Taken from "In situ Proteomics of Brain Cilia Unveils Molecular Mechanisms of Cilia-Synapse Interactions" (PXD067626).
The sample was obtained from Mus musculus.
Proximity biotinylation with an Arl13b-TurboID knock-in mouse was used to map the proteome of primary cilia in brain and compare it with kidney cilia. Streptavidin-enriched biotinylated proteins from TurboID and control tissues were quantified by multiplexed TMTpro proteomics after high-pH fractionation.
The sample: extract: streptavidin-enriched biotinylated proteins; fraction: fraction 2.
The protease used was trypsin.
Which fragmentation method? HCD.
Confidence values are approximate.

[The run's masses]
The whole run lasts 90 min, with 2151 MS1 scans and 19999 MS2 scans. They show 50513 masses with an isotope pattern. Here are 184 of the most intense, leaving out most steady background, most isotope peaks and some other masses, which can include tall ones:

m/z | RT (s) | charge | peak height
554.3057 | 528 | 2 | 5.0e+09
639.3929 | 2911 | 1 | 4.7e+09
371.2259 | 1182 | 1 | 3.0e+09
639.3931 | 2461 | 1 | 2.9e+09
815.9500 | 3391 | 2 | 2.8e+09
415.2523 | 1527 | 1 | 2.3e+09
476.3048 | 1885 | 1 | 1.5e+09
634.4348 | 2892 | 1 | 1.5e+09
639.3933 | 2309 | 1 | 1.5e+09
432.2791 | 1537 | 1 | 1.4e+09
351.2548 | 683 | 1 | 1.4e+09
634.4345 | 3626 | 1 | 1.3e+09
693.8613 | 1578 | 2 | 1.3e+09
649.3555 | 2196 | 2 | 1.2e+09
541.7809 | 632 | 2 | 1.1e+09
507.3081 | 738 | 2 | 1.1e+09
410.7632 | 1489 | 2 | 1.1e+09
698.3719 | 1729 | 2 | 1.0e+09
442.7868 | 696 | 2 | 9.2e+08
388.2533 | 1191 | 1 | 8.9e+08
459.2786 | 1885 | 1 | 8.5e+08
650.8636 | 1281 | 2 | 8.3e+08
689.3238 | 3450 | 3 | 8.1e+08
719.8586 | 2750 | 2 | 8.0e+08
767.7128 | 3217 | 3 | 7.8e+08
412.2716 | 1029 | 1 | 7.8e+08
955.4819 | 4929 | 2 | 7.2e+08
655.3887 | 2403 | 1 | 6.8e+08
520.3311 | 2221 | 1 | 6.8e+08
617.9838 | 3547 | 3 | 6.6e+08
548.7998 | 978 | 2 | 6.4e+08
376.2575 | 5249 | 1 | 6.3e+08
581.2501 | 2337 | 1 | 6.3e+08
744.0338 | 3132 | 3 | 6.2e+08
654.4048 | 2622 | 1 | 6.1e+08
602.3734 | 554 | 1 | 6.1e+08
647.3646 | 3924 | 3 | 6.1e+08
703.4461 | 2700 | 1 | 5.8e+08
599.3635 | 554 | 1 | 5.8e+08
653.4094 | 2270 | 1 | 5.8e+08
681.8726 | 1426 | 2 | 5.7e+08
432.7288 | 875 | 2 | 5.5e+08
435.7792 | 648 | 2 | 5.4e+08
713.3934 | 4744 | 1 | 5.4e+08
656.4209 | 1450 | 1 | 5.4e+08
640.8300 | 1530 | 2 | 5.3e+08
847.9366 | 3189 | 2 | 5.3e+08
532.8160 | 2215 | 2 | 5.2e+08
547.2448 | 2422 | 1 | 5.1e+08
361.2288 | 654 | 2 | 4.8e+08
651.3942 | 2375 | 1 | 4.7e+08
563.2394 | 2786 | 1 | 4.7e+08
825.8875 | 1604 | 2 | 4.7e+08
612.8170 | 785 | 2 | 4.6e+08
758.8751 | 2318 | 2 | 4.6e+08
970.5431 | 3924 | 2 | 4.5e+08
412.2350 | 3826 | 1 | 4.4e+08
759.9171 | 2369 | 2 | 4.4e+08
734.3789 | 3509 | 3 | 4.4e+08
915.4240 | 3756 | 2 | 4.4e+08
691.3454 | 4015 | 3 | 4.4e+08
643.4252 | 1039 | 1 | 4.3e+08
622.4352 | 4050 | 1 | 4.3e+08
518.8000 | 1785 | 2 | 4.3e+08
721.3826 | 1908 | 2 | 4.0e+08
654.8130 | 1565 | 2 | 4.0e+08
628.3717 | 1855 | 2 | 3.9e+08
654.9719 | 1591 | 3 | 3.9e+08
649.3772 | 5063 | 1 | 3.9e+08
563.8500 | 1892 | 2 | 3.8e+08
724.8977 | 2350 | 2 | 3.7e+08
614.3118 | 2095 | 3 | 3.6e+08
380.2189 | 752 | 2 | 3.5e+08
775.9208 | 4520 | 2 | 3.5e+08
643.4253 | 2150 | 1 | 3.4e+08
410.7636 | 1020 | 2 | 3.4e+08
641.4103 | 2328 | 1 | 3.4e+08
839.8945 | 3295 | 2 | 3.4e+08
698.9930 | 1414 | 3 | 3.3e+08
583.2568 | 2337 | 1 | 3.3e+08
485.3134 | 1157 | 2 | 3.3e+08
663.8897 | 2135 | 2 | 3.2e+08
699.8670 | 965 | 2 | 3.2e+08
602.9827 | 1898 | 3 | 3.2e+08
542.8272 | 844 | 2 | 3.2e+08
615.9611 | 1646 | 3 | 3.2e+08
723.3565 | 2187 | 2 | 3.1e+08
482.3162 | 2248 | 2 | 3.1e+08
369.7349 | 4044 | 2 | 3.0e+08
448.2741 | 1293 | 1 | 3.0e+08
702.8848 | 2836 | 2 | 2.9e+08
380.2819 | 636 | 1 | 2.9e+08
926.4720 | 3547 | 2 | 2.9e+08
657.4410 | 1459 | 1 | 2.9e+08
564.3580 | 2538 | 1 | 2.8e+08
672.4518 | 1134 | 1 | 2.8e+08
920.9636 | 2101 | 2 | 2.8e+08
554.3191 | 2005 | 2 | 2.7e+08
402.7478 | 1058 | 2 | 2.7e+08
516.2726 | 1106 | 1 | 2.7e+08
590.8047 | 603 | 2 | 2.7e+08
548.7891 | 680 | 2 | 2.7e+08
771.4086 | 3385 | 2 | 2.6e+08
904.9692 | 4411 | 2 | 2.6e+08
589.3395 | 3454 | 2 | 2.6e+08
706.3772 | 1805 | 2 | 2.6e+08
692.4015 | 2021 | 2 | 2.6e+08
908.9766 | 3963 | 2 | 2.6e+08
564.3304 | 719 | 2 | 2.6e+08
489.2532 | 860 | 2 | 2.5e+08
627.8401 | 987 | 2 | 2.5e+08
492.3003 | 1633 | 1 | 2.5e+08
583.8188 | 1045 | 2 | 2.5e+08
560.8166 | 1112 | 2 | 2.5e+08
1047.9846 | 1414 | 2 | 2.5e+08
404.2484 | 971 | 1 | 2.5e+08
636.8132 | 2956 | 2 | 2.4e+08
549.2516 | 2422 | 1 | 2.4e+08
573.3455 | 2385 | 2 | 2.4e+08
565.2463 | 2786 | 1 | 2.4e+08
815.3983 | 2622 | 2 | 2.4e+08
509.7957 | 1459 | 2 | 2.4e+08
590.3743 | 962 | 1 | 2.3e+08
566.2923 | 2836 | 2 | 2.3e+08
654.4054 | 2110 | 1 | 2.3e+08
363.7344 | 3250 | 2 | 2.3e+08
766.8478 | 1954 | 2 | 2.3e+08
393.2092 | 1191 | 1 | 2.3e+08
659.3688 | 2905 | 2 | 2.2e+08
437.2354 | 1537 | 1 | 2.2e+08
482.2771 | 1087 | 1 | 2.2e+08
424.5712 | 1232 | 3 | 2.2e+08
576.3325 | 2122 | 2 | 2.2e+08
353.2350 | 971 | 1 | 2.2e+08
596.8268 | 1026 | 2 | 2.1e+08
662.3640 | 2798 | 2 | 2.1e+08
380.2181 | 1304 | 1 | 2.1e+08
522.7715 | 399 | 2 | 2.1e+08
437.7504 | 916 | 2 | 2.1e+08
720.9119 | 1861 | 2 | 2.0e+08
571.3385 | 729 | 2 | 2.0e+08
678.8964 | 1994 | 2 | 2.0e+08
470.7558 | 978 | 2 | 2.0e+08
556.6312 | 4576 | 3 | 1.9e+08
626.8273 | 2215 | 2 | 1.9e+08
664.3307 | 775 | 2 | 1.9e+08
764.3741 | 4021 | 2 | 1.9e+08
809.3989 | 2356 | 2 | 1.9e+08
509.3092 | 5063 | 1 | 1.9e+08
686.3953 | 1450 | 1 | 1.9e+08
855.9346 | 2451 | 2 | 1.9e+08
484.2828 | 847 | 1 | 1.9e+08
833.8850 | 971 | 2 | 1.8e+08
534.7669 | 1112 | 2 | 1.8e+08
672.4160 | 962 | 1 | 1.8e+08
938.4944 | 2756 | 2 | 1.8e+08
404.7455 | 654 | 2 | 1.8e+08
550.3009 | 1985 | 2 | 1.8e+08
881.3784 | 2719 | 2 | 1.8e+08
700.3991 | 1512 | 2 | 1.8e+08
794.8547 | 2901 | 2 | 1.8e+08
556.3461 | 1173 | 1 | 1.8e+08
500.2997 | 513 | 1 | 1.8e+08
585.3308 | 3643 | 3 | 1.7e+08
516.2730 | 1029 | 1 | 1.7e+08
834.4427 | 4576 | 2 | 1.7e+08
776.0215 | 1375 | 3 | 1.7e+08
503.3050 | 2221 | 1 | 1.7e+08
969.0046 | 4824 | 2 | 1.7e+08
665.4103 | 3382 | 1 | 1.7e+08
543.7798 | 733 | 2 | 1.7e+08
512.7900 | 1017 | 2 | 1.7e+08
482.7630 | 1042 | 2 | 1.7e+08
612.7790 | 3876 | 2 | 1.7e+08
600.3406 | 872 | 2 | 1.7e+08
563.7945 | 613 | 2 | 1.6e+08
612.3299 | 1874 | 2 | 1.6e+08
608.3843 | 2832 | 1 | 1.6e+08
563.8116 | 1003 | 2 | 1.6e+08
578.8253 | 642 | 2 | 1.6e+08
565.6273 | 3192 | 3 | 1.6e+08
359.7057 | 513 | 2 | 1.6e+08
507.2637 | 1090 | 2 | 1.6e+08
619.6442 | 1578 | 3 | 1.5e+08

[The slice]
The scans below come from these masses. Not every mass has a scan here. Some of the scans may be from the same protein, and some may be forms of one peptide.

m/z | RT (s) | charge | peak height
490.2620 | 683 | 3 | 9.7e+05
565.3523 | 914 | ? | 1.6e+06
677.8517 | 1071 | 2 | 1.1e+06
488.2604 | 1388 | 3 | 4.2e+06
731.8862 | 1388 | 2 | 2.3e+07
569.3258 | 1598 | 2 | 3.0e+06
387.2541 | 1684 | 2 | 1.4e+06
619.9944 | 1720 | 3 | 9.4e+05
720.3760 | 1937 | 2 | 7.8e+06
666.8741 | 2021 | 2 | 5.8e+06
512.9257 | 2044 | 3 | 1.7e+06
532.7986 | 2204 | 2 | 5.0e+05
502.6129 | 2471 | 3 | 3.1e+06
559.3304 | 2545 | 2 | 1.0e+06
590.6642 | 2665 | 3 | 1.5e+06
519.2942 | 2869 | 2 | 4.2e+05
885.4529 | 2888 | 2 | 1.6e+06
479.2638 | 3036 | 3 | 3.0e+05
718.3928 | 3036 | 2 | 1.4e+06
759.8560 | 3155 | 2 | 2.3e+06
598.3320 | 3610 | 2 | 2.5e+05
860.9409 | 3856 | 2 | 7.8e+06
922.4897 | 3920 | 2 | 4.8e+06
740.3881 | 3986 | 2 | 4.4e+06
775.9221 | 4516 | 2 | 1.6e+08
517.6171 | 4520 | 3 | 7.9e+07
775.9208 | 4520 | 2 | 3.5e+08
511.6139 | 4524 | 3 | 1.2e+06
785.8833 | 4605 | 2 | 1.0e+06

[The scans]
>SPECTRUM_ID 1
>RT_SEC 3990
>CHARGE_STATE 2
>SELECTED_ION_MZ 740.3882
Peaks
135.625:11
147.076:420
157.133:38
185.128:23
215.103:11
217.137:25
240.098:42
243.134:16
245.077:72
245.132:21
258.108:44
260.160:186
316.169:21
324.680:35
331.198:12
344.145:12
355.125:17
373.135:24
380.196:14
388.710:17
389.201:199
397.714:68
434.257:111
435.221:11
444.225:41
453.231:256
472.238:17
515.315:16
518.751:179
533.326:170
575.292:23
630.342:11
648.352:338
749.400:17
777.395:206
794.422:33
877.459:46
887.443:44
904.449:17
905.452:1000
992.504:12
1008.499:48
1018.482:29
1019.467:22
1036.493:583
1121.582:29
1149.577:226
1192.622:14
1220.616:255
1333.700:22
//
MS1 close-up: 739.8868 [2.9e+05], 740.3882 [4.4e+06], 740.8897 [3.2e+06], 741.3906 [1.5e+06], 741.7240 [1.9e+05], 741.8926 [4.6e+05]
Interpreted peaks: 147.076 (y1) | 260.160 (y2) | 331.198 (y3) | 434.257 (b1) | 533.326 (b2) | 648.352 (b3) | 777.395 (b4) | 905.452 (b5) | 1036.493 (b6) | 1149.577 (b7) | 1220.616 (b8) | 1333.700 (b9) | 243.134 (y2-NH3) | 515.315 (b2-H2O) | 630.342 (b3-H2O) | 887.443 (b5-H2O) | 1018.482 (b6-H2O) | 1019.467 (b6-NH3) | 749.400 (a4) | 877.459 (a5) | 1008.499 (a6) | 1121.582 (a7) | 1192.622 (a8) | 157.133 (int LA-CO) | 185.128 (int LA) | 215.103 (int VD) | 217.137 (int ML-CO) | 240.098 (int EQ-H2O) | 245.077 (int DE) | 245.132 (int ML) | 258.108 (int EQ) | 316.169 (int MLA) | 344.145 (int VDE) | 355.125 (int DEQ-H2O) | 373.135 (int DEQ) | 444.225 (int QMLA)
Matches:
1. [+304.2071]-EVDEQMLAIQ	99%
Protein: Tubulin beta-3 chain (Tubb3, Q9ERD7) (or a close relative)

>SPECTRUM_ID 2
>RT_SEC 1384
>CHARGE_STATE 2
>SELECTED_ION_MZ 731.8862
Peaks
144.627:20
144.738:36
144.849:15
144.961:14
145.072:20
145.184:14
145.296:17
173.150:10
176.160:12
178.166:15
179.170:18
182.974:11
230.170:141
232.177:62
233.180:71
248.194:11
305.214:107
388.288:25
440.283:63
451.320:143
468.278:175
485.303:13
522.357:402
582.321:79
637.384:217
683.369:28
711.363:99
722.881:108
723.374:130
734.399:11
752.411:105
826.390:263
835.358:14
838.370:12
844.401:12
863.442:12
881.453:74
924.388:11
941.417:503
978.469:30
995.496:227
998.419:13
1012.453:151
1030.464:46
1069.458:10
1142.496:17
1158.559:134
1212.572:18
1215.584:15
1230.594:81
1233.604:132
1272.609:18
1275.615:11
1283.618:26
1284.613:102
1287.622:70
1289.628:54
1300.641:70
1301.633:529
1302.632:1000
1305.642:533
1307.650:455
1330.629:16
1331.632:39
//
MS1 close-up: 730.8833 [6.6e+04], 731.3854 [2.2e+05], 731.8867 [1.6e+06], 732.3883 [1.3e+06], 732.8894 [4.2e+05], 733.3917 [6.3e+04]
Interpreted peaks: 451.320 (y1) | 522.357 (y2) | 637.384 (y3) | 752.411 (y4) | 881.453 (y5) | 995.496 (y6) | 468.278 (b1) | 582.321 (b2) | 711.363 (b3) | 826.390 (b4) | 941.417 (b5) | 1012.453 (b6) | 734.399 (y4-H2O) | 863.442 (y5-H2O) | 978.469 (y6-NH3) | 924.388 (b5-NH3) | 440.283 (a1) | 683.369 (a3) | 722.881 (parent-H2O++) | 723.374 (parent-NH3++) | 305.214 (cleaved tag)
Matches:
1. [+304.2071]-YNEDDAK[+304.2071]	99%
Protein: E3 ubiquitin-protein ligase ARIH1 (Arih1, Q9Z1K5)

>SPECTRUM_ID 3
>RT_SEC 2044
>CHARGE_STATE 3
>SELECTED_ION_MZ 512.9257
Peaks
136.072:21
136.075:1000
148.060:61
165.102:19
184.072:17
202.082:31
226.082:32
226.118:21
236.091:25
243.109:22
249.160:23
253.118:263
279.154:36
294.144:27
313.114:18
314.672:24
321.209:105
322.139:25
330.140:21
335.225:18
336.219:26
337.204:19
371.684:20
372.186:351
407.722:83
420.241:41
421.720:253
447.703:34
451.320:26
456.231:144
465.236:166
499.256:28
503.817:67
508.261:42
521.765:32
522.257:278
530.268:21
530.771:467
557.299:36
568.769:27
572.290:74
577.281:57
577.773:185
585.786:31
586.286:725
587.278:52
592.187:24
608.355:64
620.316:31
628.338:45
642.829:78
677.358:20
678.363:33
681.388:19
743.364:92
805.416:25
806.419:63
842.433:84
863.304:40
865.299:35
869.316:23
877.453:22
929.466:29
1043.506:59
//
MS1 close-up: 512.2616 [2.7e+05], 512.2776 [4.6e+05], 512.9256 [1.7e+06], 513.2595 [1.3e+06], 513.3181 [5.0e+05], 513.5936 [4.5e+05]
Interpreted peaks: 253.118 (y2) | 420.241 (b1) | 557.299 (b2) | 279.154 (b2++) | 628.338 (b3) | 314.672 (b3++) | 743.364 (b4) | 372.186 (b4++) | 842.433 (b5) | 421.720 (b5++) | 929.466 (b6) | 465.236 (b6++) | 1043.506 (b7) | 522.257 (b7++) | 586.286 (b8++) | 642.829 (b9++) | 456.231 (b6-H2O++) | 577.281 (b8-H2O++) | 577.773 (b8-NH3++) | 184.072 (int SN-H2O) | 202.082 (int SN) | 243.109 (int NQ) | 330.140 (int SNQ) | 136.075 (immonium Y)
Matches:
1. [+304.2071]-DHADVSNQLYA	99%
Protein: V-type proton ATPase subunit B, brain isoform (Atp6v1b2, P62814)

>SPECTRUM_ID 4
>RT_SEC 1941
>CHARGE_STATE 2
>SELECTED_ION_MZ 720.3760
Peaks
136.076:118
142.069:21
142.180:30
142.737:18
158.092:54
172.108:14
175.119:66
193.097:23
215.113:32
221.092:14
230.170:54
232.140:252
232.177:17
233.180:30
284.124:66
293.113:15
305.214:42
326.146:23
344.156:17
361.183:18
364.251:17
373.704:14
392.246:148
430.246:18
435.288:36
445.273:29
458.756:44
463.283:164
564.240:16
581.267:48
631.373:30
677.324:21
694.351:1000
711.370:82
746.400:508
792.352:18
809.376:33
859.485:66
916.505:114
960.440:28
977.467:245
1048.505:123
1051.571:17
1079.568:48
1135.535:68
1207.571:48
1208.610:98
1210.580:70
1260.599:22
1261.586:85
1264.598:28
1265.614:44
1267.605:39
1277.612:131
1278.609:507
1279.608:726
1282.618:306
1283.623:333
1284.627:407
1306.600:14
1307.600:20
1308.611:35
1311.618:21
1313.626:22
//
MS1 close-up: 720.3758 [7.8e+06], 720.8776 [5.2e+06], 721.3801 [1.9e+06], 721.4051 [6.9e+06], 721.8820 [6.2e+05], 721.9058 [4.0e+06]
Interpreted peaks: 175.119 (y1) | 232.140 (y2) | 361.183 (y3) | 581.267 (y5) | 694.351 (y6) | 809.376 (y7) | 977.467 (y9) | 1048.505 (y10) | 392.246 (b1) | 463.283 (b2) | 631.373 (b4) | 746.400 (b5) | 859.485 (b6) | 916.505 (b7) | 1079.568 (b8) | 1208.610 (b9) | 158.092 (y1-NH3) | 215.113 (y2-NH3) | 344.156 (y3-NH3) | 564.240 (y5-NH3) | 677.324 (y6-NH3) | 792.352 (y7-NH3) | 960.440 (y9-NH3) | 445.273 (b2-H2O) | 364.251 (a1) | 435.288 (a2) | 1051.571 (a8) | 711.370 (parent-H2O++) | 193.097 (int GY-CO) | 221.092 (int GY) | 284.124 (int PAD) | 293.113 (int YE) | 136.076 (immonium Y) | 305.214 (cleaved tag)
Matches:
1. [+304.2071]-SAPADLGYEGR	99%
Protein: Protein phosphatase 1E (Ppm1e, Q80TL0)

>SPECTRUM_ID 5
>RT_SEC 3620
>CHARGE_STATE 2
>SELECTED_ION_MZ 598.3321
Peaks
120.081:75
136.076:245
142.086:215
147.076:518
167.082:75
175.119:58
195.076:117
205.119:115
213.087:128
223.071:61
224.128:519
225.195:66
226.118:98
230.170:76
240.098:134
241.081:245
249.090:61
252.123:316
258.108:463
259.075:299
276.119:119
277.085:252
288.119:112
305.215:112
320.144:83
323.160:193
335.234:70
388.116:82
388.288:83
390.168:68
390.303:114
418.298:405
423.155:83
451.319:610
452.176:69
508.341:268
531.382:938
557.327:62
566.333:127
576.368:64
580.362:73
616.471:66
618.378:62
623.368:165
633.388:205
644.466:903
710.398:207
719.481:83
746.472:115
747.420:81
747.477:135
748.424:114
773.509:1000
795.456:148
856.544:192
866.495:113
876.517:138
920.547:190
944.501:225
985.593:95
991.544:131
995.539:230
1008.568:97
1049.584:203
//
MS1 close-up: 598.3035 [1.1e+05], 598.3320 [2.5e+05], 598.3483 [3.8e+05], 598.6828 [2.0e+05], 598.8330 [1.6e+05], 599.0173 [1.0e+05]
Interpreted peaks: 147.076 (y1) | 276.119 (y2) | 423.155 (y3) | 418.298 (b1) | 531.382 (b2) | 644.466 (b3) | 773.509 (b4) | 920.547 (b5) | 1049.584 (b6) | 258.108 (y2-H2O) | 856.544 (b5-CH4SO) | 985.593 (b6-CH4SO) | 390.303 (a1) | 616.471 (a3) | 566.333 (parent-CH4SO++) | 390.168 (int IEM[+15.9949]) | 305.215 (cleaved tag)
Matches:
1. [+304.2071]-LLIEM[+15.9949]EQ	99%
Protein: Creatine kinase B-type (Ckb, Q04447)

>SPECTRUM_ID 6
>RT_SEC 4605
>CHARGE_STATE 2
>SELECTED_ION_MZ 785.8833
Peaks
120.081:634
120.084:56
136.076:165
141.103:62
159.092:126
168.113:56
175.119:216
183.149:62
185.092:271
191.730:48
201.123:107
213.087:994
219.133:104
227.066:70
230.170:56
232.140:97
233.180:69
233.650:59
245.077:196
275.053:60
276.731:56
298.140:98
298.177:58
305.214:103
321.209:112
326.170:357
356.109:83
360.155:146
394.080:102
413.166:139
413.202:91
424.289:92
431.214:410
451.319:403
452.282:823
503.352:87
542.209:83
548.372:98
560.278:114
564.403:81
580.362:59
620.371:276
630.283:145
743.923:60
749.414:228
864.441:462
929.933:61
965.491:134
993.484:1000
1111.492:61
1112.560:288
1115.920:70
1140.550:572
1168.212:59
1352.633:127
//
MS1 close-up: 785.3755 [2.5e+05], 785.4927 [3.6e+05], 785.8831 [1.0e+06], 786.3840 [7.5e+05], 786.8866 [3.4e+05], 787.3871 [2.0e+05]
Interpreted peaks: 219.133 (y2) | 431.214 (y4) | 452.282 (b1) | 620.371 (b3) | 749.414 (b4) | 864.441 (b5) | 993.484 (b6) | 1140.550 (b7) | 1352.633 (b9) | 201.123 (y2-H2O) | 413.202 (y4-H2O) | 424.289 (a1) | 965.491 (a6) | 1112.560 (a7) | 185.092 (int PD-CO) | 213.087 (int PD) | 227.066 (int ED-H2O) | 245.077 (int ED) | 298.140 (int PAE) | 326.170 (int PDL) | 360.155 (int FPD) | 413.166 (int PAED) | 542.209 (int PAEDE) | 120.081 (immonium F) | 305.214 (cleaved tag)
Matches:
1. [+304.2071]-FPAEDEFPDLS	99%
Protein: Creatine kinase B-type (Ckb, Q04447)

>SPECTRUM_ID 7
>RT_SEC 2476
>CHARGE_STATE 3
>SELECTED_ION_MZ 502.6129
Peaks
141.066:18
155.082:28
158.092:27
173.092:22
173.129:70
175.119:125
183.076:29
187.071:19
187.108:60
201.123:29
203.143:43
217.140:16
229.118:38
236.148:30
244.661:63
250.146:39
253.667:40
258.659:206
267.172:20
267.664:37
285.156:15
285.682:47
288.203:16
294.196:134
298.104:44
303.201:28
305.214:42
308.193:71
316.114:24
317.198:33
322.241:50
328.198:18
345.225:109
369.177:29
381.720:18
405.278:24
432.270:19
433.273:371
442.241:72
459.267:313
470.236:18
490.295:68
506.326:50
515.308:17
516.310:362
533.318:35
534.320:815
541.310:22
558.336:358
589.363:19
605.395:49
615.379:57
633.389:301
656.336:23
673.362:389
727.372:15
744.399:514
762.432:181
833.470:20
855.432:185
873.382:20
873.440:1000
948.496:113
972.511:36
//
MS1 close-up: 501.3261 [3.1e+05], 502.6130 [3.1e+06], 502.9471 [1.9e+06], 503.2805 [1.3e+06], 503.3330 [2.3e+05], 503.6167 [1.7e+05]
Interpreted peaks: 175.119 (y1) | 288.203 (y2) | 345.225 (y3) | 459.267 (y4) | 558.336 (y5) | 673.362 (y6) | 744.399 (y7) | 873.440 (y8) | 972.511 (y9) | 433.273 (b1) | 534.320 (b2) | 633.389 (b3) | 762.432 (b4) | 833.470 (b5) | 948.496 (b6) | 158.092 (y1-NH3) | 328.198 (y3-NH3) | 442.241 (y4-NH3) | 541.310 (y5-NH3) | 656.336 (y6-NH3) | 727.372 (y7-NH3) | 855.432 (y8-H2O) | 516.310 (b2-H2O) | 615.379 (b3-H2O) | 405.278 (a1) | 506.326 (a2) | 605.395 (a3) | 173.129 (int TV-CO) | 187.071 (int AD) | 201.123 (int TV) | 229.118 (int VE) | 285.156 (int NGL) | 298.104 (int EAD-H2O) | 316.114 (int EAD) | 305.214 (cleaved tag)
Matches:
1. [+304.2071]-QTVEADVNGLR	99%
Protein: Keratin, type I cytoskeletal 16 (KRT16, P08779, Homo sapiens) (or a close relative), a common contaminant

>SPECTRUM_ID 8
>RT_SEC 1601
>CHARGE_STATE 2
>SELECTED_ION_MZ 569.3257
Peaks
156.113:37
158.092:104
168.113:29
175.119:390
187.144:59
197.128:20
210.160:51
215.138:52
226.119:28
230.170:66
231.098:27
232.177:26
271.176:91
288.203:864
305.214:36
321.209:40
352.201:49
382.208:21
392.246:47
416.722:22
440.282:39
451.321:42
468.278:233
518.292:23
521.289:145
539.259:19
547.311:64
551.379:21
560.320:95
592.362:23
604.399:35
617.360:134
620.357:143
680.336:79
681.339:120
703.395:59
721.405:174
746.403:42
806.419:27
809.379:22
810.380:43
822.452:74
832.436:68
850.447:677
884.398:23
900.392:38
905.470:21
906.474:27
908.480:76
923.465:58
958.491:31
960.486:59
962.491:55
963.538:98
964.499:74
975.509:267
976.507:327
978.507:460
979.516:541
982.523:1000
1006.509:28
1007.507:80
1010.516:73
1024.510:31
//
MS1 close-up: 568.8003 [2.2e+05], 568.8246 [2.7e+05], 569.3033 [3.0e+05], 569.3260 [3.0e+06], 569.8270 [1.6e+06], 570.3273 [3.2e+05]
Interpreted peaks: 175.119 (y1) | 288.203 (y2) | 518.292 (y4) | 617.360 (y5) | 746.403 (y6) | 392.246 (b1) | 521.289 (b2) | 620.357 (b3) | 721.405 (b4) | 850.447 (b5) | 963.538 (b6) | 158.092 (y1-NH3) | 271.176 (y2-NH3) | 703.395 (b4-H2O) | 832.436 (b5-H2O) | 592.362 (a3) | 822.452 (a5) | 560.320 (parent-H2O++) | 231.098 (int TE) | 305.214 (cleaved tag)
Matches:
1. [+304.2071]-SEVTELR	99%
Protein: Keratin, type I cytoskeletal 16 (KRT16, P08779, Homo sapiens) (or a close relative), a common contaminant

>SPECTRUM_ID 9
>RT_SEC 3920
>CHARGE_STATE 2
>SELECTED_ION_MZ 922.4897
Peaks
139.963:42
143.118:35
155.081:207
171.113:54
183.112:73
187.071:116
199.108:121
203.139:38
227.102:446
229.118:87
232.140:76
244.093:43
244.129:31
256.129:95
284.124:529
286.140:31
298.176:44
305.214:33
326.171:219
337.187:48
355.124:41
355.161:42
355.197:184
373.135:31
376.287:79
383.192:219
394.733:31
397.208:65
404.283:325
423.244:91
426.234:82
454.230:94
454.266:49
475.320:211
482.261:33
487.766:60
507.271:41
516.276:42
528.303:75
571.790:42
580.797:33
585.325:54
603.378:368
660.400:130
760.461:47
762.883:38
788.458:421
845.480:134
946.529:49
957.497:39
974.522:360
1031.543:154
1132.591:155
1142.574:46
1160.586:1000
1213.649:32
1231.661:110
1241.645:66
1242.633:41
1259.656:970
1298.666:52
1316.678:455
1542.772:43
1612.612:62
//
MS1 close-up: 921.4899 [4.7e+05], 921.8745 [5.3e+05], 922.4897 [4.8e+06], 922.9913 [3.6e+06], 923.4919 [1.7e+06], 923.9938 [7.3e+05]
Interpreted peaks: 203.139 (y2) | 528.303 (y5) | 585.325 (y6) | 404.283 (b1) | 475.320 (b2) | 603.378 (b3) | 660.400 (b4) | 788.458 (b5) | 845.480 (b6) | 974.522 (b7) | 1031.543 (b8) | 1160.586 (b9) | 1259.656 (b10) | 1316.678 (b11) | 1542.772 (b13) | 957.497 (b7-NH3) | 1142.574 (b9-H2O) | 1241.645 (b10-H2O) | 1242.633 (b10-NH3) | 1298.666 (b11-H2O) | 376.287 (a1) | 760.461 (a5) | 946.529 (a7) | 1132.591 (a9) | 1231.661 (a10) | 143.118 (int VA-CO) | 155.081 (int GP) | 171.113 (int VA) | 187.071 (int GE) | 199.108 (int PE-CO) | 227.102 (int PE) | 229.118 (int EV) | 244.093 (int GEG) | 284.124 (int GPE) | 286.140 (int GEV) | 326.171 (int PEV) | 373.135 (int GEGE) | 383.192 (int EVGP) | 397.208 (int PEVA) | 305.214 (cleaved tag)
Matches:
1. [+304.2071]-VAQGQGEGEVGPEVAL	99%
Protein: NADH dehydrogenase [ubiquinone] 1 beta subcomplex subunit 7 (Ndufb7, Q9CR61)

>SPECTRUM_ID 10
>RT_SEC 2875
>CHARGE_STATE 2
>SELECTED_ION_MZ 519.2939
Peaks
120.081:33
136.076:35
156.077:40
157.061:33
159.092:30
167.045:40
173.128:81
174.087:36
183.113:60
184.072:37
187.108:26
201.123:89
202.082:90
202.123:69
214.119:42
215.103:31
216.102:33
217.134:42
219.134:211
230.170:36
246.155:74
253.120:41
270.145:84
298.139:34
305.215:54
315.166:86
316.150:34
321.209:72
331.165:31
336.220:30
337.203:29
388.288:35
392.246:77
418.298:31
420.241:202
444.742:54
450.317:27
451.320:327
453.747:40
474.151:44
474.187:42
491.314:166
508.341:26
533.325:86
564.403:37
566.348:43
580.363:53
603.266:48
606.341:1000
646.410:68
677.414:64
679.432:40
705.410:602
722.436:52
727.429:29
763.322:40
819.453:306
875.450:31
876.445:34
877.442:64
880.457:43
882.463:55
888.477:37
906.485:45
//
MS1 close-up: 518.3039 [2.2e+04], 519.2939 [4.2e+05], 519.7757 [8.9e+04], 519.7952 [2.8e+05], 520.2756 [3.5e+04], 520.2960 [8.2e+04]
Interpreted peaks: 219.134 (y2) | 392.246 (b1) | 491.314 (b2) | 606.341 (b3) | 705.410 (b4) | 819.453 (b5) | 906.485 (b6) | 201.123 (y2-H2O) | 315.166 (y3-H2O) | 316.150 (y3-NH3) | 888.477 (b6-H2O) | 677.414 (a4) | 174.087 (int NS-CO) | 184.072 (int NS-H2O) | 187.108 (int VD-CO) | 202.082 (int NS) | 214.119 (int VN) | 215.103 (int VD) | 305.215 (cleaved tag)
Matches:
1. [+304.2071]-SVDVNSL	90%
Protein: LIM and senescent cell antigen-like-containing domain protein 2 (Lims2, Q91XD2)

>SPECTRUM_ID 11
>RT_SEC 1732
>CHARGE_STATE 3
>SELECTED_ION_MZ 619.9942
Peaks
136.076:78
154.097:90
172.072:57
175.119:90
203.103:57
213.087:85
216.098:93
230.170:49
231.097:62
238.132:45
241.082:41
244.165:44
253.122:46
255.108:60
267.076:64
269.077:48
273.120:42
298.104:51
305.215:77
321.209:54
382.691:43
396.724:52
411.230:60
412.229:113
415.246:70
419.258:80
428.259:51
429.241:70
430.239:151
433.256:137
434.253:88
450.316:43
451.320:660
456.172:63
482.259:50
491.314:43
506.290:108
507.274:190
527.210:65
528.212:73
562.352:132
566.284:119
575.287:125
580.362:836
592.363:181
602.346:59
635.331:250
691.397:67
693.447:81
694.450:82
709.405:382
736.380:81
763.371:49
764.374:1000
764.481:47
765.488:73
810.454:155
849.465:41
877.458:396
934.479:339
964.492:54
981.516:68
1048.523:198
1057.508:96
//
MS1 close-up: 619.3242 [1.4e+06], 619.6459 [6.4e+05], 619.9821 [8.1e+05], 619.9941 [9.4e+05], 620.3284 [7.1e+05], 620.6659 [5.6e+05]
Interpreted peaks: 451.320 (y1) | 580.362 (y2) | 709.405 (y3) | 810.454 (y4) | 981.516 (y6) | 419.258 (b1) | 506.290 (b2) | 635.331 (b3) | 764.374 (b4) | 877.458 (b5) | 934.479 (b6) | 1048.523 (b7) | 562.352 (y2-H2O) | 691.397 (y3-H2O) | 396.724 (y4-H2O++) | 964.492 (y6-NH3) | 482.259 (y6-H2O++) | 736.380 (a4) | 849.465 (a5) | 172.072 (int GN) | 203.103 (int TE-CO) | 213.087 (int TE-H2O) | 216.098 (int NT) | 231.097 (int TE) | 255.108 (int GNT-H2O) | 273.120 (int GNT) | 305.215 (cleaved tag)
Matches:
1. [+304.2071]-NSEELGNTEEK[+304.2071]	99%
Protein: Dual specificity calcium/calmodulin-dependent 3',5'-cyclic nucleotide phosphodiesterase 1A (Pde1a, Q61481)

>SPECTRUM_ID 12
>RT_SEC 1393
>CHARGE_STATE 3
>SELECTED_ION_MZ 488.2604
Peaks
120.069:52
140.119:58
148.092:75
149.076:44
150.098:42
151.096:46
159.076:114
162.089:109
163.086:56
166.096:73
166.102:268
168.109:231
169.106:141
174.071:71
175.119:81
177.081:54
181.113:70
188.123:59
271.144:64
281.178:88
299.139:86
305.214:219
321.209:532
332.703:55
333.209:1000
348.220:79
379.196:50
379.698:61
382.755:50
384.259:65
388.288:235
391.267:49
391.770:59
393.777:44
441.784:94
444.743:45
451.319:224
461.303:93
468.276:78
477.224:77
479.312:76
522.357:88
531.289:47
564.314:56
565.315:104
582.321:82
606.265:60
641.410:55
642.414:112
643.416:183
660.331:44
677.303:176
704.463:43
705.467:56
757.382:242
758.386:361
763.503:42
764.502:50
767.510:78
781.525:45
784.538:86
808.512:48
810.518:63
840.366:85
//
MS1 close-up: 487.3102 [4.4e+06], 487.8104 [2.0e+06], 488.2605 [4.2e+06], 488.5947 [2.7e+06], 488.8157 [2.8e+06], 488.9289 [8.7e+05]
Same neutral mass as scan 2, at another charge and at about the same time. Recurring here: scan 2's b1, b2, y1 and y2.
Interpreted peaks: 451.319 (y1) | 522.357 (y2) | 468.276 (b1) | 582.321 (b2) | 564.314 (b2-H2O) | 305.214 (cleaved tag)
Matches:
1. [+304.2071]-YNEDDAK[+304.2071]	90%
Protein: E3 ubiquitin-protein ligase ARIH1 (Arih1, Q9Z1K5)

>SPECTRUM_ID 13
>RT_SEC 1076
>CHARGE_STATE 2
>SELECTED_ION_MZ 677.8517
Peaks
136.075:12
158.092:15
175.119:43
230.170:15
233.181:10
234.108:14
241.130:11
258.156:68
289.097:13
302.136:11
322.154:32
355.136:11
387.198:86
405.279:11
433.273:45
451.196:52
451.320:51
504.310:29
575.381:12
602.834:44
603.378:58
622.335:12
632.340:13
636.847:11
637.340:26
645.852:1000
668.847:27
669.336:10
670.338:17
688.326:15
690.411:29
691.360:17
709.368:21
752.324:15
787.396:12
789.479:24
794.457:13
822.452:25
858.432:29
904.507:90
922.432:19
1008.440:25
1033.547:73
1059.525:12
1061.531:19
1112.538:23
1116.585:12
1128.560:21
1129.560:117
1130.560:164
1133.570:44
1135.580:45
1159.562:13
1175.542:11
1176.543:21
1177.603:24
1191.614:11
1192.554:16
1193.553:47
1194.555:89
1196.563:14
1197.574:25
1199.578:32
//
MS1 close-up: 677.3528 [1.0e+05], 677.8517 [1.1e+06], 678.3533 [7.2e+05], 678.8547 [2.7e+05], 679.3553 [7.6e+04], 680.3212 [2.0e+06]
Interpreted peaks: 175.119 (y1) | 322.154 (y2) | 451.196 (y3) | 752.324 (y6) | 922.432 (y8) | 433.273 (b1) | 504.310 (b2) | 603.378 (b3) | 690.411 (b4) | 789.479 (b5) | 904.507 (b6) | 1033.547 (b7) | 158.092 (y1-NH3) | 258.156 (y2-CH4SO) | 387.198 (y3-CH4SO) | 688.326 (y6-CH4SO) | 787.396 (y7-CH4SO) | 858.432 (y8-CH4SO) | 1116.585 (b8-CH4SO) | 405.279 (a1) | 575.381 (a3) | 645.852 (parent-CH4SO++) | 668.847 (parent-H2O++) | 669.336 (parent-NH3++) | 302.136 (int SVD)
Matches:
1. [+304.2071]-QAVSVDEM[+15.9949]R	99%
Protein: Kinesin-like protein KIF3A (Kif3a, P28741)

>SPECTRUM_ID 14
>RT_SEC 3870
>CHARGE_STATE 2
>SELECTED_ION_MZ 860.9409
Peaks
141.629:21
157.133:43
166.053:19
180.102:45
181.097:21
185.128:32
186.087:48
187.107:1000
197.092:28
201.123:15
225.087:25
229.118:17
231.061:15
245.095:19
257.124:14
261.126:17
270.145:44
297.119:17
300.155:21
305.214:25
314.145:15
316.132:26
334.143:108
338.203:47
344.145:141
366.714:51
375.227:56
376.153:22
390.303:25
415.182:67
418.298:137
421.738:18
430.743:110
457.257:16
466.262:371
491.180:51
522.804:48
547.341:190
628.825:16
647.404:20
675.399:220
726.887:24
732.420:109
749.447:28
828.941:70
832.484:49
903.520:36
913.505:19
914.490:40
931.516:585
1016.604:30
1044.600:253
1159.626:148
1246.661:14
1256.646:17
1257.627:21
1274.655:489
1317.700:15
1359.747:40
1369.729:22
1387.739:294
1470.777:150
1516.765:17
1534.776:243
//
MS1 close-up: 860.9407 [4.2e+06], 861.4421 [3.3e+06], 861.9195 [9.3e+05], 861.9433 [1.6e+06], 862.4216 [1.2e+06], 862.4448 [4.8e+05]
Interpreted peaks: 187.107 (y2) | 334.143 (y3) | 418.298 (b1) | 547.341 (b2) | 675.399 (b3) | 732.420 (b4) | 931.516 (b6) | 1044.600 (b7) | 1159.626 (b8) | 1274.655 (b9) | 1387.739 (b10) | 1534.776 (b11) | 270.145 (y3-CH4SO) | 316.132 (y3-H2O) | 913.505 (b6-H2O) | 914.490 (b6-NH3) | 1256.646 (b9-H2O) | 1257.627 (b9-NH3) | 1369.729 (b10-H2O) | 1470.777 (b11-CH4SO) | 1516.765 (b11-H2O) | 390.303 (a1) | 647.404 (a3) | 903.520 (a6) | 1016.604 (a7) | 1246.661 (a9) | 1359.747 (a10) | 828.941 (parent-CH4SO++) | 157.133 (int AI-CO) | 185.128 (int AI) | 186.087 (int QG) | 201.123 (int ID-CO) | 229.118 (int ID) | 231.061 (int DD) | 245.095 (int M[+15.9949]P) | 257.124 (int GQA) | 261.126 (int LM[+15.9949]) | 300.155 (int AID) | 314.145 (int QGQ) | 344.145 (int IDD) | 376.153 (int DLM[+15.9949]) | 415.182 (int AIDD) | 491.180 (int DDLM[+15.9949]) | 305.214 (cleaved tag)
Matches:
1. [+304.2071]-LEQGQAIDDLM[+15.9949]PA	99%
Protein: Creatine kinase B-type (Ckb, Q04447)

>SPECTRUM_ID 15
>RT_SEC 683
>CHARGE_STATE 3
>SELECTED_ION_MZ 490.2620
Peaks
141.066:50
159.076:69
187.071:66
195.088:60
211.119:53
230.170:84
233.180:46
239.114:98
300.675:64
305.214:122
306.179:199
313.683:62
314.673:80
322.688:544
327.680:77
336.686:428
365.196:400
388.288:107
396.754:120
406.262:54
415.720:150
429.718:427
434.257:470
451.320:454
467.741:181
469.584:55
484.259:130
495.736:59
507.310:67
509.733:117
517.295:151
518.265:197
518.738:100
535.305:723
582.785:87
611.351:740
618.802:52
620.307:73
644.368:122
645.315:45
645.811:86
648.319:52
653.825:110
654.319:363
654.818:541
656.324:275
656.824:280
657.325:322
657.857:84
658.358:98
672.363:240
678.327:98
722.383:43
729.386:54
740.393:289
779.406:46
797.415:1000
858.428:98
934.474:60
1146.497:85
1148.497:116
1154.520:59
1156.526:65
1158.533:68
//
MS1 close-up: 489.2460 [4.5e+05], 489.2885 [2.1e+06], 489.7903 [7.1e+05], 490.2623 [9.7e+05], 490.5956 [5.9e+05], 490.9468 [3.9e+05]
Interpreted peaks: 451.320 (y1) | 611.351 (y2) | 306.179 (y2++) | 740.393 (y3) | 797.415 (y4) | 934.474 (y5) | 467.741 (y5++) | 518.265 (y6++) | 434.257 (b1) | 535.305 (b2) | 672.363 (b3) | 336.686 (b3++) | 729.386 (b4) | 365.196 (b4++) | 858.428 (b5) | 429.718 (b5++) | 509.733 (b6++) | 722.383 (y3-H2O) | 779.406 (y4-H2O) | 517.295 (b2-H2O) | 327.680 (b3-H2O++) | 406.262 (a1) | 507.310 (a2) | 644.368 (a3) | 484.259 (parent-H2O+++) | 159.076 (int GE-CO) | 187.071 (int GE) | 195.088 (int HG) | 211.119 (int TH-CO) | 239.114 (int TH) | 305.214 (cleaved tag)
Matches:
1. [+304.2071]-ETHGEC[+57.0215]K[+304.2071]	99%
Protein: Protein phosphatase 1E (Ppm1e, Q80TL0)

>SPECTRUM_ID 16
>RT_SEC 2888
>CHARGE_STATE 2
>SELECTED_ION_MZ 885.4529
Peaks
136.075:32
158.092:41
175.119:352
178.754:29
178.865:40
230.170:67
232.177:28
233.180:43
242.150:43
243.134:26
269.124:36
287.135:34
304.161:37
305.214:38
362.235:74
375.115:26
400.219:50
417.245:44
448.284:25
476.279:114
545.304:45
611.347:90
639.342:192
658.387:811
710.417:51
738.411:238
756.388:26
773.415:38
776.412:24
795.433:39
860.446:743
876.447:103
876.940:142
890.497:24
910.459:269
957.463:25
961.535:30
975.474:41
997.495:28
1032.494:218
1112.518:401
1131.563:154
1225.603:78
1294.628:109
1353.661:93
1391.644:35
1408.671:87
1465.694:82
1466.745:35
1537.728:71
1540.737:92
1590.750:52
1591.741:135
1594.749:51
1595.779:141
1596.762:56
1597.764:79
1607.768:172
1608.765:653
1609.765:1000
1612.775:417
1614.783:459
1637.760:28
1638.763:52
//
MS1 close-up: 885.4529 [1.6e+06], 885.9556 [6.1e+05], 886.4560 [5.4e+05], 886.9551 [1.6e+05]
Interpreted peaks: 175.119 (y1) | 304.161 (y2) | 417.245 (y3) | 545.304 (y4) | 658.387 (y5) | 773.415 (y6) | 860.446 (y7) | 975.474 (y8) | 1032.494 (y9) | 1131.563 (y10) | 1294.628 (y11) | 1408.671 (y12) | 362.235 (b1) | 476.279 (b2) | 639.342 (b3) | 738.411 (b4) | 795.433 (b5) | 910.459 (b6) | 997.495 (b7) | 1112.518 (b8) | 1225.603 (b9) | 1353.661 (b10) | 1466.745 (b11) | 1595.779 (b12) | 158.092 (y1-NH3) | 287.135 (y2-NH3) | 400.219 (y3-NH3) | 756.388 (y6-NH3) | 957.463 (y8-H2O) | 1391.644 (y12-NH3) | 448.284 (a2) | 611.347 (a3) | 710.417 (a4) | 876.447 (parent-H2O++) | 876.940 (parent-NH3++) | 242.150 (int LQ) | 243.134 (int LE) | 375.115 (int GDSD) | 136.075 (immonium Y) | 305.214 (cleaved tag)
Matches:
1. [+304.2071]-GNYVGDSDLQLER	99%
Protein: Tubulin beta-3 chain (Tubb3, Q9ERD7)

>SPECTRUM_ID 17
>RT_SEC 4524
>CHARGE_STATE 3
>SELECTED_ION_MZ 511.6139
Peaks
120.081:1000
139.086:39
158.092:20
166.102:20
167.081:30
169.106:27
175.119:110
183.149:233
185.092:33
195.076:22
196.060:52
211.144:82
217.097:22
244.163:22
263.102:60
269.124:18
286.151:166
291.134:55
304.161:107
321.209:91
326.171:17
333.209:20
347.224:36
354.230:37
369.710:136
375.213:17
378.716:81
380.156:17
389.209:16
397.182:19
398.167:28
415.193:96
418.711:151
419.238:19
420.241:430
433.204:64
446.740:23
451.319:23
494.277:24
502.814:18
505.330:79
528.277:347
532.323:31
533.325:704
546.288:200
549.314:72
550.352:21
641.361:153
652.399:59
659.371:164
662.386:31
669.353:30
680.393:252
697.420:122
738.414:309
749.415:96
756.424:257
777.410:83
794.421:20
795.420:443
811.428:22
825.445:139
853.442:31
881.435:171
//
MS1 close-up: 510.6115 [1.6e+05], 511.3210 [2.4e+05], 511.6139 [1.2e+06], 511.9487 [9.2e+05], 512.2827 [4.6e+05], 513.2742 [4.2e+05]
Interpreted peaks: none made
Matches: unknown

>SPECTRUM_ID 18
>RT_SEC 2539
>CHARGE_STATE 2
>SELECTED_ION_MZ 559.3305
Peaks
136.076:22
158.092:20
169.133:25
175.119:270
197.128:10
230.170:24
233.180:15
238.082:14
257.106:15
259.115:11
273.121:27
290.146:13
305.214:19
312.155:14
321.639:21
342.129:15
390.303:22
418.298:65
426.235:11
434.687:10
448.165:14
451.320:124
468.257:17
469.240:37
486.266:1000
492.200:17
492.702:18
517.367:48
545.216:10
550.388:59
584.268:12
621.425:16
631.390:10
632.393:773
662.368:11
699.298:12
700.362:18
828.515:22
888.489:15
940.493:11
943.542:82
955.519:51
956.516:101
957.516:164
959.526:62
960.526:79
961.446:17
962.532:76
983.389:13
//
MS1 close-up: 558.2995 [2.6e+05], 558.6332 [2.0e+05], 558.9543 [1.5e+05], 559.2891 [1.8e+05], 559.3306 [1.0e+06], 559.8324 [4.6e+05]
Interpreted peaks: 175.119 (y1) | 290.146 (y2) | 486.266 (y4) | 700.362 (y6) | 418.298 (b1) | 517.367 (b2) | 632.393 (b3) | 828.515 (b5) | 943.542 (b6) | 158.092 (y1-NH3) | 273.121 (y2-NH3) | 468.257 (y4-H2O) | 469.240 (y4-NH3) | 584.268 (y5-NH3) | 390.303 (a1) | 169.133 (int PV-CO) | 197.128 (int PV) | 312.155 (int VDP) | 305.214 (cleaved tag)
Matches:
1. [+304.2071]-LVDPVDR	98%
Protein: Large ribosomal subunit protein uL24m (Mrpl24, Q9CQ06)

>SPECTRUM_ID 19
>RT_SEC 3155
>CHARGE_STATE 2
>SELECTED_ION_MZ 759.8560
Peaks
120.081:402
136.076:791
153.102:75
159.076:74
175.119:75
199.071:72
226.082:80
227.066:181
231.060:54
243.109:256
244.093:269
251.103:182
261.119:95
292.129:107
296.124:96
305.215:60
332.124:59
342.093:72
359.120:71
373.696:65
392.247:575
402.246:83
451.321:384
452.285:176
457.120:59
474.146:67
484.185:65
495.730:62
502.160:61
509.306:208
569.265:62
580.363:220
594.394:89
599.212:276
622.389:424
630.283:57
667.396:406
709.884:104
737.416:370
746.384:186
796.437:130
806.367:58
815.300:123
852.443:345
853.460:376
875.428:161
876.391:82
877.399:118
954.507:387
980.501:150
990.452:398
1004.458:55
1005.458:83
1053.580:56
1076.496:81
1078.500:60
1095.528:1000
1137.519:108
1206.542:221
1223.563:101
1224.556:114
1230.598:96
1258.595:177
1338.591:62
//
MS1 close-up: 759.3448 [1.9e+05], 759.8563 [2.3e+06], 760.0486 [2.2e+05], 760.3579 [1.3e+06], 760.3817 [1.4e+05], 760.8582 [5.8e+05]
Interpreted peaks: 261.119 (y2) | 452.285 (b1) | 509.306 (b2) | 622.389 (b3) | 737.416 (b4) | 852.443 (b5) | 980.501 (b6) | 1095.528 (b7) | 1258.595 (b8) | 243.109 (y2-H2O) | 244.093 (y2-NH3) | 1078.500 (b7-NH3) | 594.394 (a3) | 1230.598 (a8) | 359.120 (int DDQ) | 474.146 (int DDQD) | 120.081 (immonium F) | 136.076 (immonium Y) | 305.215 (cleaved tag)
Matches:
1. [+304.2071]-FGIDDQDYQN	99%
Protein: Phosphatidylinositol 5-phosphate 4-kinase type-2 beta (Pip4k2b, Q80XI4)

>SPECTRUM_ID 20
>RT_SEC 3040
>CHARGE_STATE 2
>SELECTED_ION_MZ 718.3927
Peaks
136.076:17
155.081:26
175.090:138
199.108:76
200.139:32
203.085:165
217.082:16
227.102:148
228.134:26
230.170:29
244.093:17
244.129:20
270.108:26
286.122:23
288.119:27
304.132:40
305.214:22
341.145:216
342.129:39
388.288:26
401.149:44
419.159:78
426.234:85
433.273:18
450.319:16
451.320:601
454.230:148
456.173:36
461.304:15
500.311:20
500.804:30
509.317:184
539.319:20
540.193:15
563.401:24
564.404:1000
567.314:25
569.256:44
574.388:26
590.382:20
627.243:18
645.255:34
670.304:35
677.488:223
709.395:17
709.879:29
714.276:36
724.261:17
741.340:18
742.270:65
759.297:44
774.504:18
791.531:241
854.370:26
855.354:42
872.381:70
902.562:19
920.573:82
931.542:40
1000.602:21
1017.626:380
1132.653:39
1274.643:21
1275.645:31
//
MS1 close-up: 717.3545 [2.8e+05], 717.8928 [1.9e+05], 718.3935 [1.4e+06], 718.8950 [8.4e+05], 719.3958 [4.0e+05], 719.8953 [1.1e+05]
Interpreted peaks: 451.320 (y1) | 564.404 (y2) | 677.488 (y3) | 791.531 (y4) | 920.573 (y5) | 1017.626 (y6) | 509.317 (y6++) | 1132.653 (y7) | 203.085 (b2) | 304.132 (b3) | 419.159 (b4) | 645.255 (b6) | 759.297 (b7) | 872.381 (b8) | 774.504 (y4-NH3) | 902.562 (y5-H2O) | 1000.602 (y6-NH3) | 500.311 (y6-H2O++) | 500.804 (y6-NH3++) | 286.122 (b3-H2O) | 401.149 (b4-H2O) | 627.243 (b6-H2O) | 742.270 (b7-NH3) | 854.370 (b8-H2O) | 855.354 (b8-NH3) | 175.090 (a2) | 709.879 (parent-NH3++) | 199.108 (int PE-CO) | 200.139 (int NI-CO) | 217.082 (int TD) | 227.102 (int PE) | 228.134 (int NI) | 244.093 (int EN) | 270.108 (int ATD-H2O) | 288.119 (int ATD) | 341.145 (int PEN) | 342.129 (int DPE) | 454.230 (int PENI) | 456.173 (int DPEN) | 567.314 (int PENII) | 305.214 (cleaved tag)
Matches:
1. MATDPENIIK[+304.2071]	99%
Protein: Synaptophysin (Syp, Q62277)

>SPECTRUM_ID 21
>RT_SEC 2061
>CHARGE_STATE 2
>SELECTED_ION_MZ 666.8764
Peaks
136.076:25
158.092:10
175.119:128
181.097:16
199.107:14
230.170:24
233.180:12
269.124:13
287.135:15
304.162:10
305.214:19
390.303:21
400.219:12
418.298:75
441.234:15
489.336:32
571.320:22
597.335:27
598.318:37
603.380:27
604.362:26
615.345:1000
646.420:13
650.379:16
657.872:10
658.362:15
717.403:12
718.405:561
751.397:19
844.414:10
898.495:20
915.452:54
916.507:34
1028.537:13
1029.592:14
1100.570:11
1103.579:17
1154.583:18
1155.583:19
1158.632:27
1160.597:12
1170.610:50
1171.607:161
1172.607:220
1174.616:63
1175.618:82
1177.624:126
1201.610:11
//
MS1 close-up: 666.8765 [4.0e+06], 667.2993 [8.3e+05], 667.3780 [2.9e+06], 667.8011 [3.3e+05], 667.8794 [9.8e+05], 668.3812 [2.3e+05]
Interpreted peaks: 175.119 (y1) | 304.162 (y2) | 615.345 (y5) | 844.414 (y7) | 915.452 (y8) | 418.298 (b1) | 489.336 (b2) | 603.380 (b3) | 718.405 (b4) | 916.507 (b6) | 1029.592 (b7) | 1158.632 (b8) | 158.092 (y1-NH3) | 287.135 (y2-NH3) | 400.219 (y3-NH3) | 597.335 (y5-H2O) | 598.318 (y5-NH3) | 898.495 (b6-H2O) | 390.303 (a1) | 657.872 (parent-H2O++) | 658.362 (parent-NH3++) | 181.097 (int PT-H2O) | 199.107 (int PT) | 441.234 (int PTIE) | 305.214 (cleaved tag)
Matches:
1. [+304.2071]-LANDPTIER	99%
Protein: V-type proton ATPase subunit B, brain isoform (Atp6v1b2, P62814) (or a close relative)

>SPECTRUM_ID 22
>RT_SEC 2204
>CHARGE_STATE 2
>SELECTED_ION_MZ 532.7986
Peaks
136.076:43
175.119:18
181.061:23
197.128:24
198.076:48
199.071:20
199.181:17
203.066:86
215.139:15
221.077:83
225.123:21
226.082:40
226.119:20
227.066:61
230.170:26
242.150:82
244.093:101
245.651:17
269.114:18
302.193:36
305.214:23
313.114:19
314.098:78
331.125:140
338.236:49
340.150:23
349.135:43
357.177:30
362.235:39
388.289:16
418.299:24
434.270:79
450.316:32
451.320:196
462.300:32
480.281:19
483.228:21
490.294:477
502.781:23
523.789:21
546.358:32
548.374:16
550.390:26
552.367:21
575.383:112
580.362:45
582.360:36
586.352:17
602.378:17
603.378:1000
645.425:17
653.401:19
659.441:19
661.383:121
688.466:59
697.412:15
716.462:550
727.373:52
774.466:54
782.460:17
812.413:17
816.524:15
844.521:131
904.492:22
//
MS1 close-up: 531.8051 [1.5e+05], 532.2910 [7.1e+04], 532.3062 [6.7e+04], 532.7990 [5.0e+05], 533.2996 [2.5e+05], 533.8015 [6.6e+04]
Interpreted peaks: 221.077 (y2) | 349.135 (y3) | 362.235 (b1) | 490.294 (b2) | 603.378 (b3) | 716.462 (b4) | 844.521 (b5) | 203.066 (y2-H2O) | 331.125 (y3-H2O) | 586.352 (b3-NH3) | 462.300 (a2) | 575.383 (a3) | 688.466 (a4) | 816.524 (a5) | 523.789 (parent-H2O++) | 242.150 (int QL) | 244.093 (int QD) | 357.177 (int LQD) | 305.214 (cleaved tag)
Matches:
1. [+304.2071]-GQLLQDS	65%
Protein: rRNA methyltransferase 1, mitochondrial (Mrm1, Q99J25), if the peptide is right

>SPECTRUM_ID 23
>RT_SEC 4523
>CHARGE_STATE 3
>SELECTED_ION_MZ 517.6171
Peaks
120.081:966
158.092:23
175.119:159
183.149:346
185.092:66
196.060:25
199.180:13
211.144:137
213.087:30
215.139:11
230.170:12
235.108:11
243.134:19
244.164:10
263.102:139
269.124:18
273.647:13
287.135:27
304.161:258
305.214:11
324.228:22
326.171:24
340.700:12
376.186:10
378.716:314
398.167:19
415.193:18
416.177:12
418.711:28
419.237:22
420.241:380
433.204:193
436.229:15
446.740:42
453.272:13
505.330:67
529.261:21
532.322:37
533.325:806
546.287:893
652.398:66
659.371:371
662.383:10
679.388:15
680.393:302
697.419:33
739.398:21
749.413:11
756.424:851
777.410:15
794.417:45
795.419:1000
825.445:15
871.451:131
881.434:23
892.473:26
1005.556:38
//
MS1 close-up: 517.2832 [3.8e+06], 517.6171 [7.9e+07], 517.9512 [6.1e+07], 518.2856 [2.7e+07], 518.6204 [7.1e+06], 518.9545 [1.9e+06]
Interpreted peaks: 175.119 (y1) | 304.161 (y2) | 433.204 (y3) | 546.287 (y4) | 273.647 (y4++) | 659.371 (y5) | 756.424 (y6) | 378.716 (y6++) | 871.451 (y7) | 436.229 (y7++) | 420.241 (b1) | 533.325 (b2) | 680.393 (b3) | 795.419 (b4) | 892.473 (b5) | 1005.556 (b6) | 158.092 (y1-NH3) | 287.135 (y2-NH3) | 415.193 (y3-H2O) | 416.177 (y3-NH3) | 529.261 (y4-NH3) | 739.398 (y6-NH3) | 662.383 (b3-H2O) | 777.410 (b4-H2O) | 505.330 (a2) | 652.398 (a3) | 183.149 (int PI-CO) | 185.092 (int DP-CO) | 211.144 (int PI) | 213.087 (int DP) | 215.139 (int IE-CO) | 235.108 (int FD-CO) | 243.134 (int IE) | 263.102 (int FD) | 324.228 (int PII) | 326.171 (int DPI) | 376.186 (int LFD) | 453.272 (int PIIE) | 120.081 (immonium F) | 305.214 (cleaved tag)
Matches:
1. [+304.2071]-DLFDPIIEER	99%
Protein: Creatine kinase B-type (Ckb, Q04447)

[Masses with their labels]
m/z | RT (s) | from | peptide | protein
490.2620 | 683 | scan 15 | [+304.2071]-ETHGEC[+57.0215]K[+304.2071] | Ppm1e
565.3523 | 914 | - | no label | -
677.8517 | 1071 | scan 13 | [+304.2071]-QAVSVDEM[+15.9949]R | Kif3a
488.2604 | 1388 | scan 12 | [+304.2071]-YNEDDAK[+304.2071] | Arih1
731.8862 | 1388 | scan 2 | [+304.2071]-YNEDDAK[+304.2071] | Arih1
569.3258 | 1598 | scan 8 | [+304.2071]-SEVTELR | KRT16 of Homo sapiens (or a close relative), a contaminant
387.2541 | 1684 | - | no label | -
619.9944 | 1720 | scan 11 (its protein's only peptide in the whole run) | [+304.2071]-NSEELGNTEEK[+304.2071] | Pde1a (rests on one peptide)
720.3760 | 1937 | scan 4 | [+304.2071]-SAPADLGYEGR | Ppm1e
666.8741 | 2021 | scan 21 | [+304.2071]-LANDPTIER | Atp6v1b2 (or a close relative)
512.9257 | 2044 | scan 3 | [+304.2071]-DHADVSNQLYA | Atp6v1b2
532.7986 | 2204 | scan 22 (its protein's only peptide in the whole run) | [+304.2071]-GQLLQDS (uncertain) | Mrm1, if the peptide is right (rests on one peptide)
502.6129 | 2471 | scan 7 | [+304.2071]-QTVEADVNGLR | KRT16 of Homo sapiens (or a close relative), a contaminant
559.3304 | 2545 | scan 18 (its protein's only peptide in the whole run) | [+304.2071]-LVDPVDR | Mrpl24 (rests on one peptide)
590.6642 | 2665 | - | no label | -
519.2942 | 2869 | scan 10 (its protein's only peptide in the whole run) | [+304.2071]-SVDVNSL | Lims2 (rests on one peptide)
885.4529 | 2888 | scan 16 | [+304.2071]-GNYVGDSDLQLER | Tubb3
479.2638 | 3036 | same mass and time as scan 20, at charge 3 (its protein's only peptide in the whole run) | MATDPENIIK[+304.2071] | Syp (rests on one peptide)
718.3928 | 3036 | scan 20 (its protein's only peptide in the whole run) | MATDPENIIK[+304.2071] | Syp (rests on one peptide)
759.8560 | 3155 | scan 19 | [+304.2071]-FGIDDQDYQN | Pip4k2b
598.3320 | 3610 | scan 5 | [+304.2071]-LLIEM[+15.9949]EQ | Ckb
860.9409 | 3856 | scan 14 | [+304.2071]-LEQGQAIDDLM[+15.9949]PA | Ckb
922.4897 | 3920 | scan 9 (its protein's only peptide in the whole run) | [+304.2071]-VAQGQGEGEVGPEVAL | Ndufb7 (rests on one peptide)
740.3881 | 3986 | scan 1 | [+304.2071]-EVDEQMLAIQ | Tubb3 (or a close relative)
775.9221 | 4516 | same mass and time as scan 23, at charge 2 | [+304.2071]-DLFDPIIEER | Ckb
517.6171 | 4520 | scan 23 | [+304.2071]-DLFDPIIEER | Ckb
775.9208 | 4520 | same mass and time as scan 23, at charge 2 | [+304.2071]-DLFDPIIEER | Ckb
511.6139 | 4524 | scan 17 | no label | -
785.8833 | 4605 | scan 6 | [+304.2071]-FPAEDEFPDLS | Ckb

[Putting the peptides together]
- Scans 1 and 16: 2 peptides of Tubulin beta-3 chain (Tubb3, Q9ERD7). These scans cover residues 34-46 and 325-334 of its 450 residues. 1 of the peptides could also come from a close relative.
- Scans 3 and 21: 2 peptides of V-type proton ATPase subunit B, brain isoform (Atp6v1b2, P62814). These scans cover residues 263-271 and 414-424 of its 511 residues. 1 of the peptides could also come from a close relative.
- Scans 4 and 15: 2 peptides of Protein phosphatase 1E (Ppm1e, Q80TL0). These scans cover residues 517-523 and 532-542 of its 749 residues.
- Scans 5, 6, 14 and 23: 4 peptides of Creatine kinase B-type (Ckb, Q04447). These scans cover residues 14-24, 87-96, 359-365 and 367-379 of its 381 residues.
- Scans 7 and 8: 2 peptides of Keratin, type I cytoskeletal 16 (KRT16, P08779, Homo sapiens), a common contaminant. These scans cover residues 214-224 and 331-337 of its 473 residues.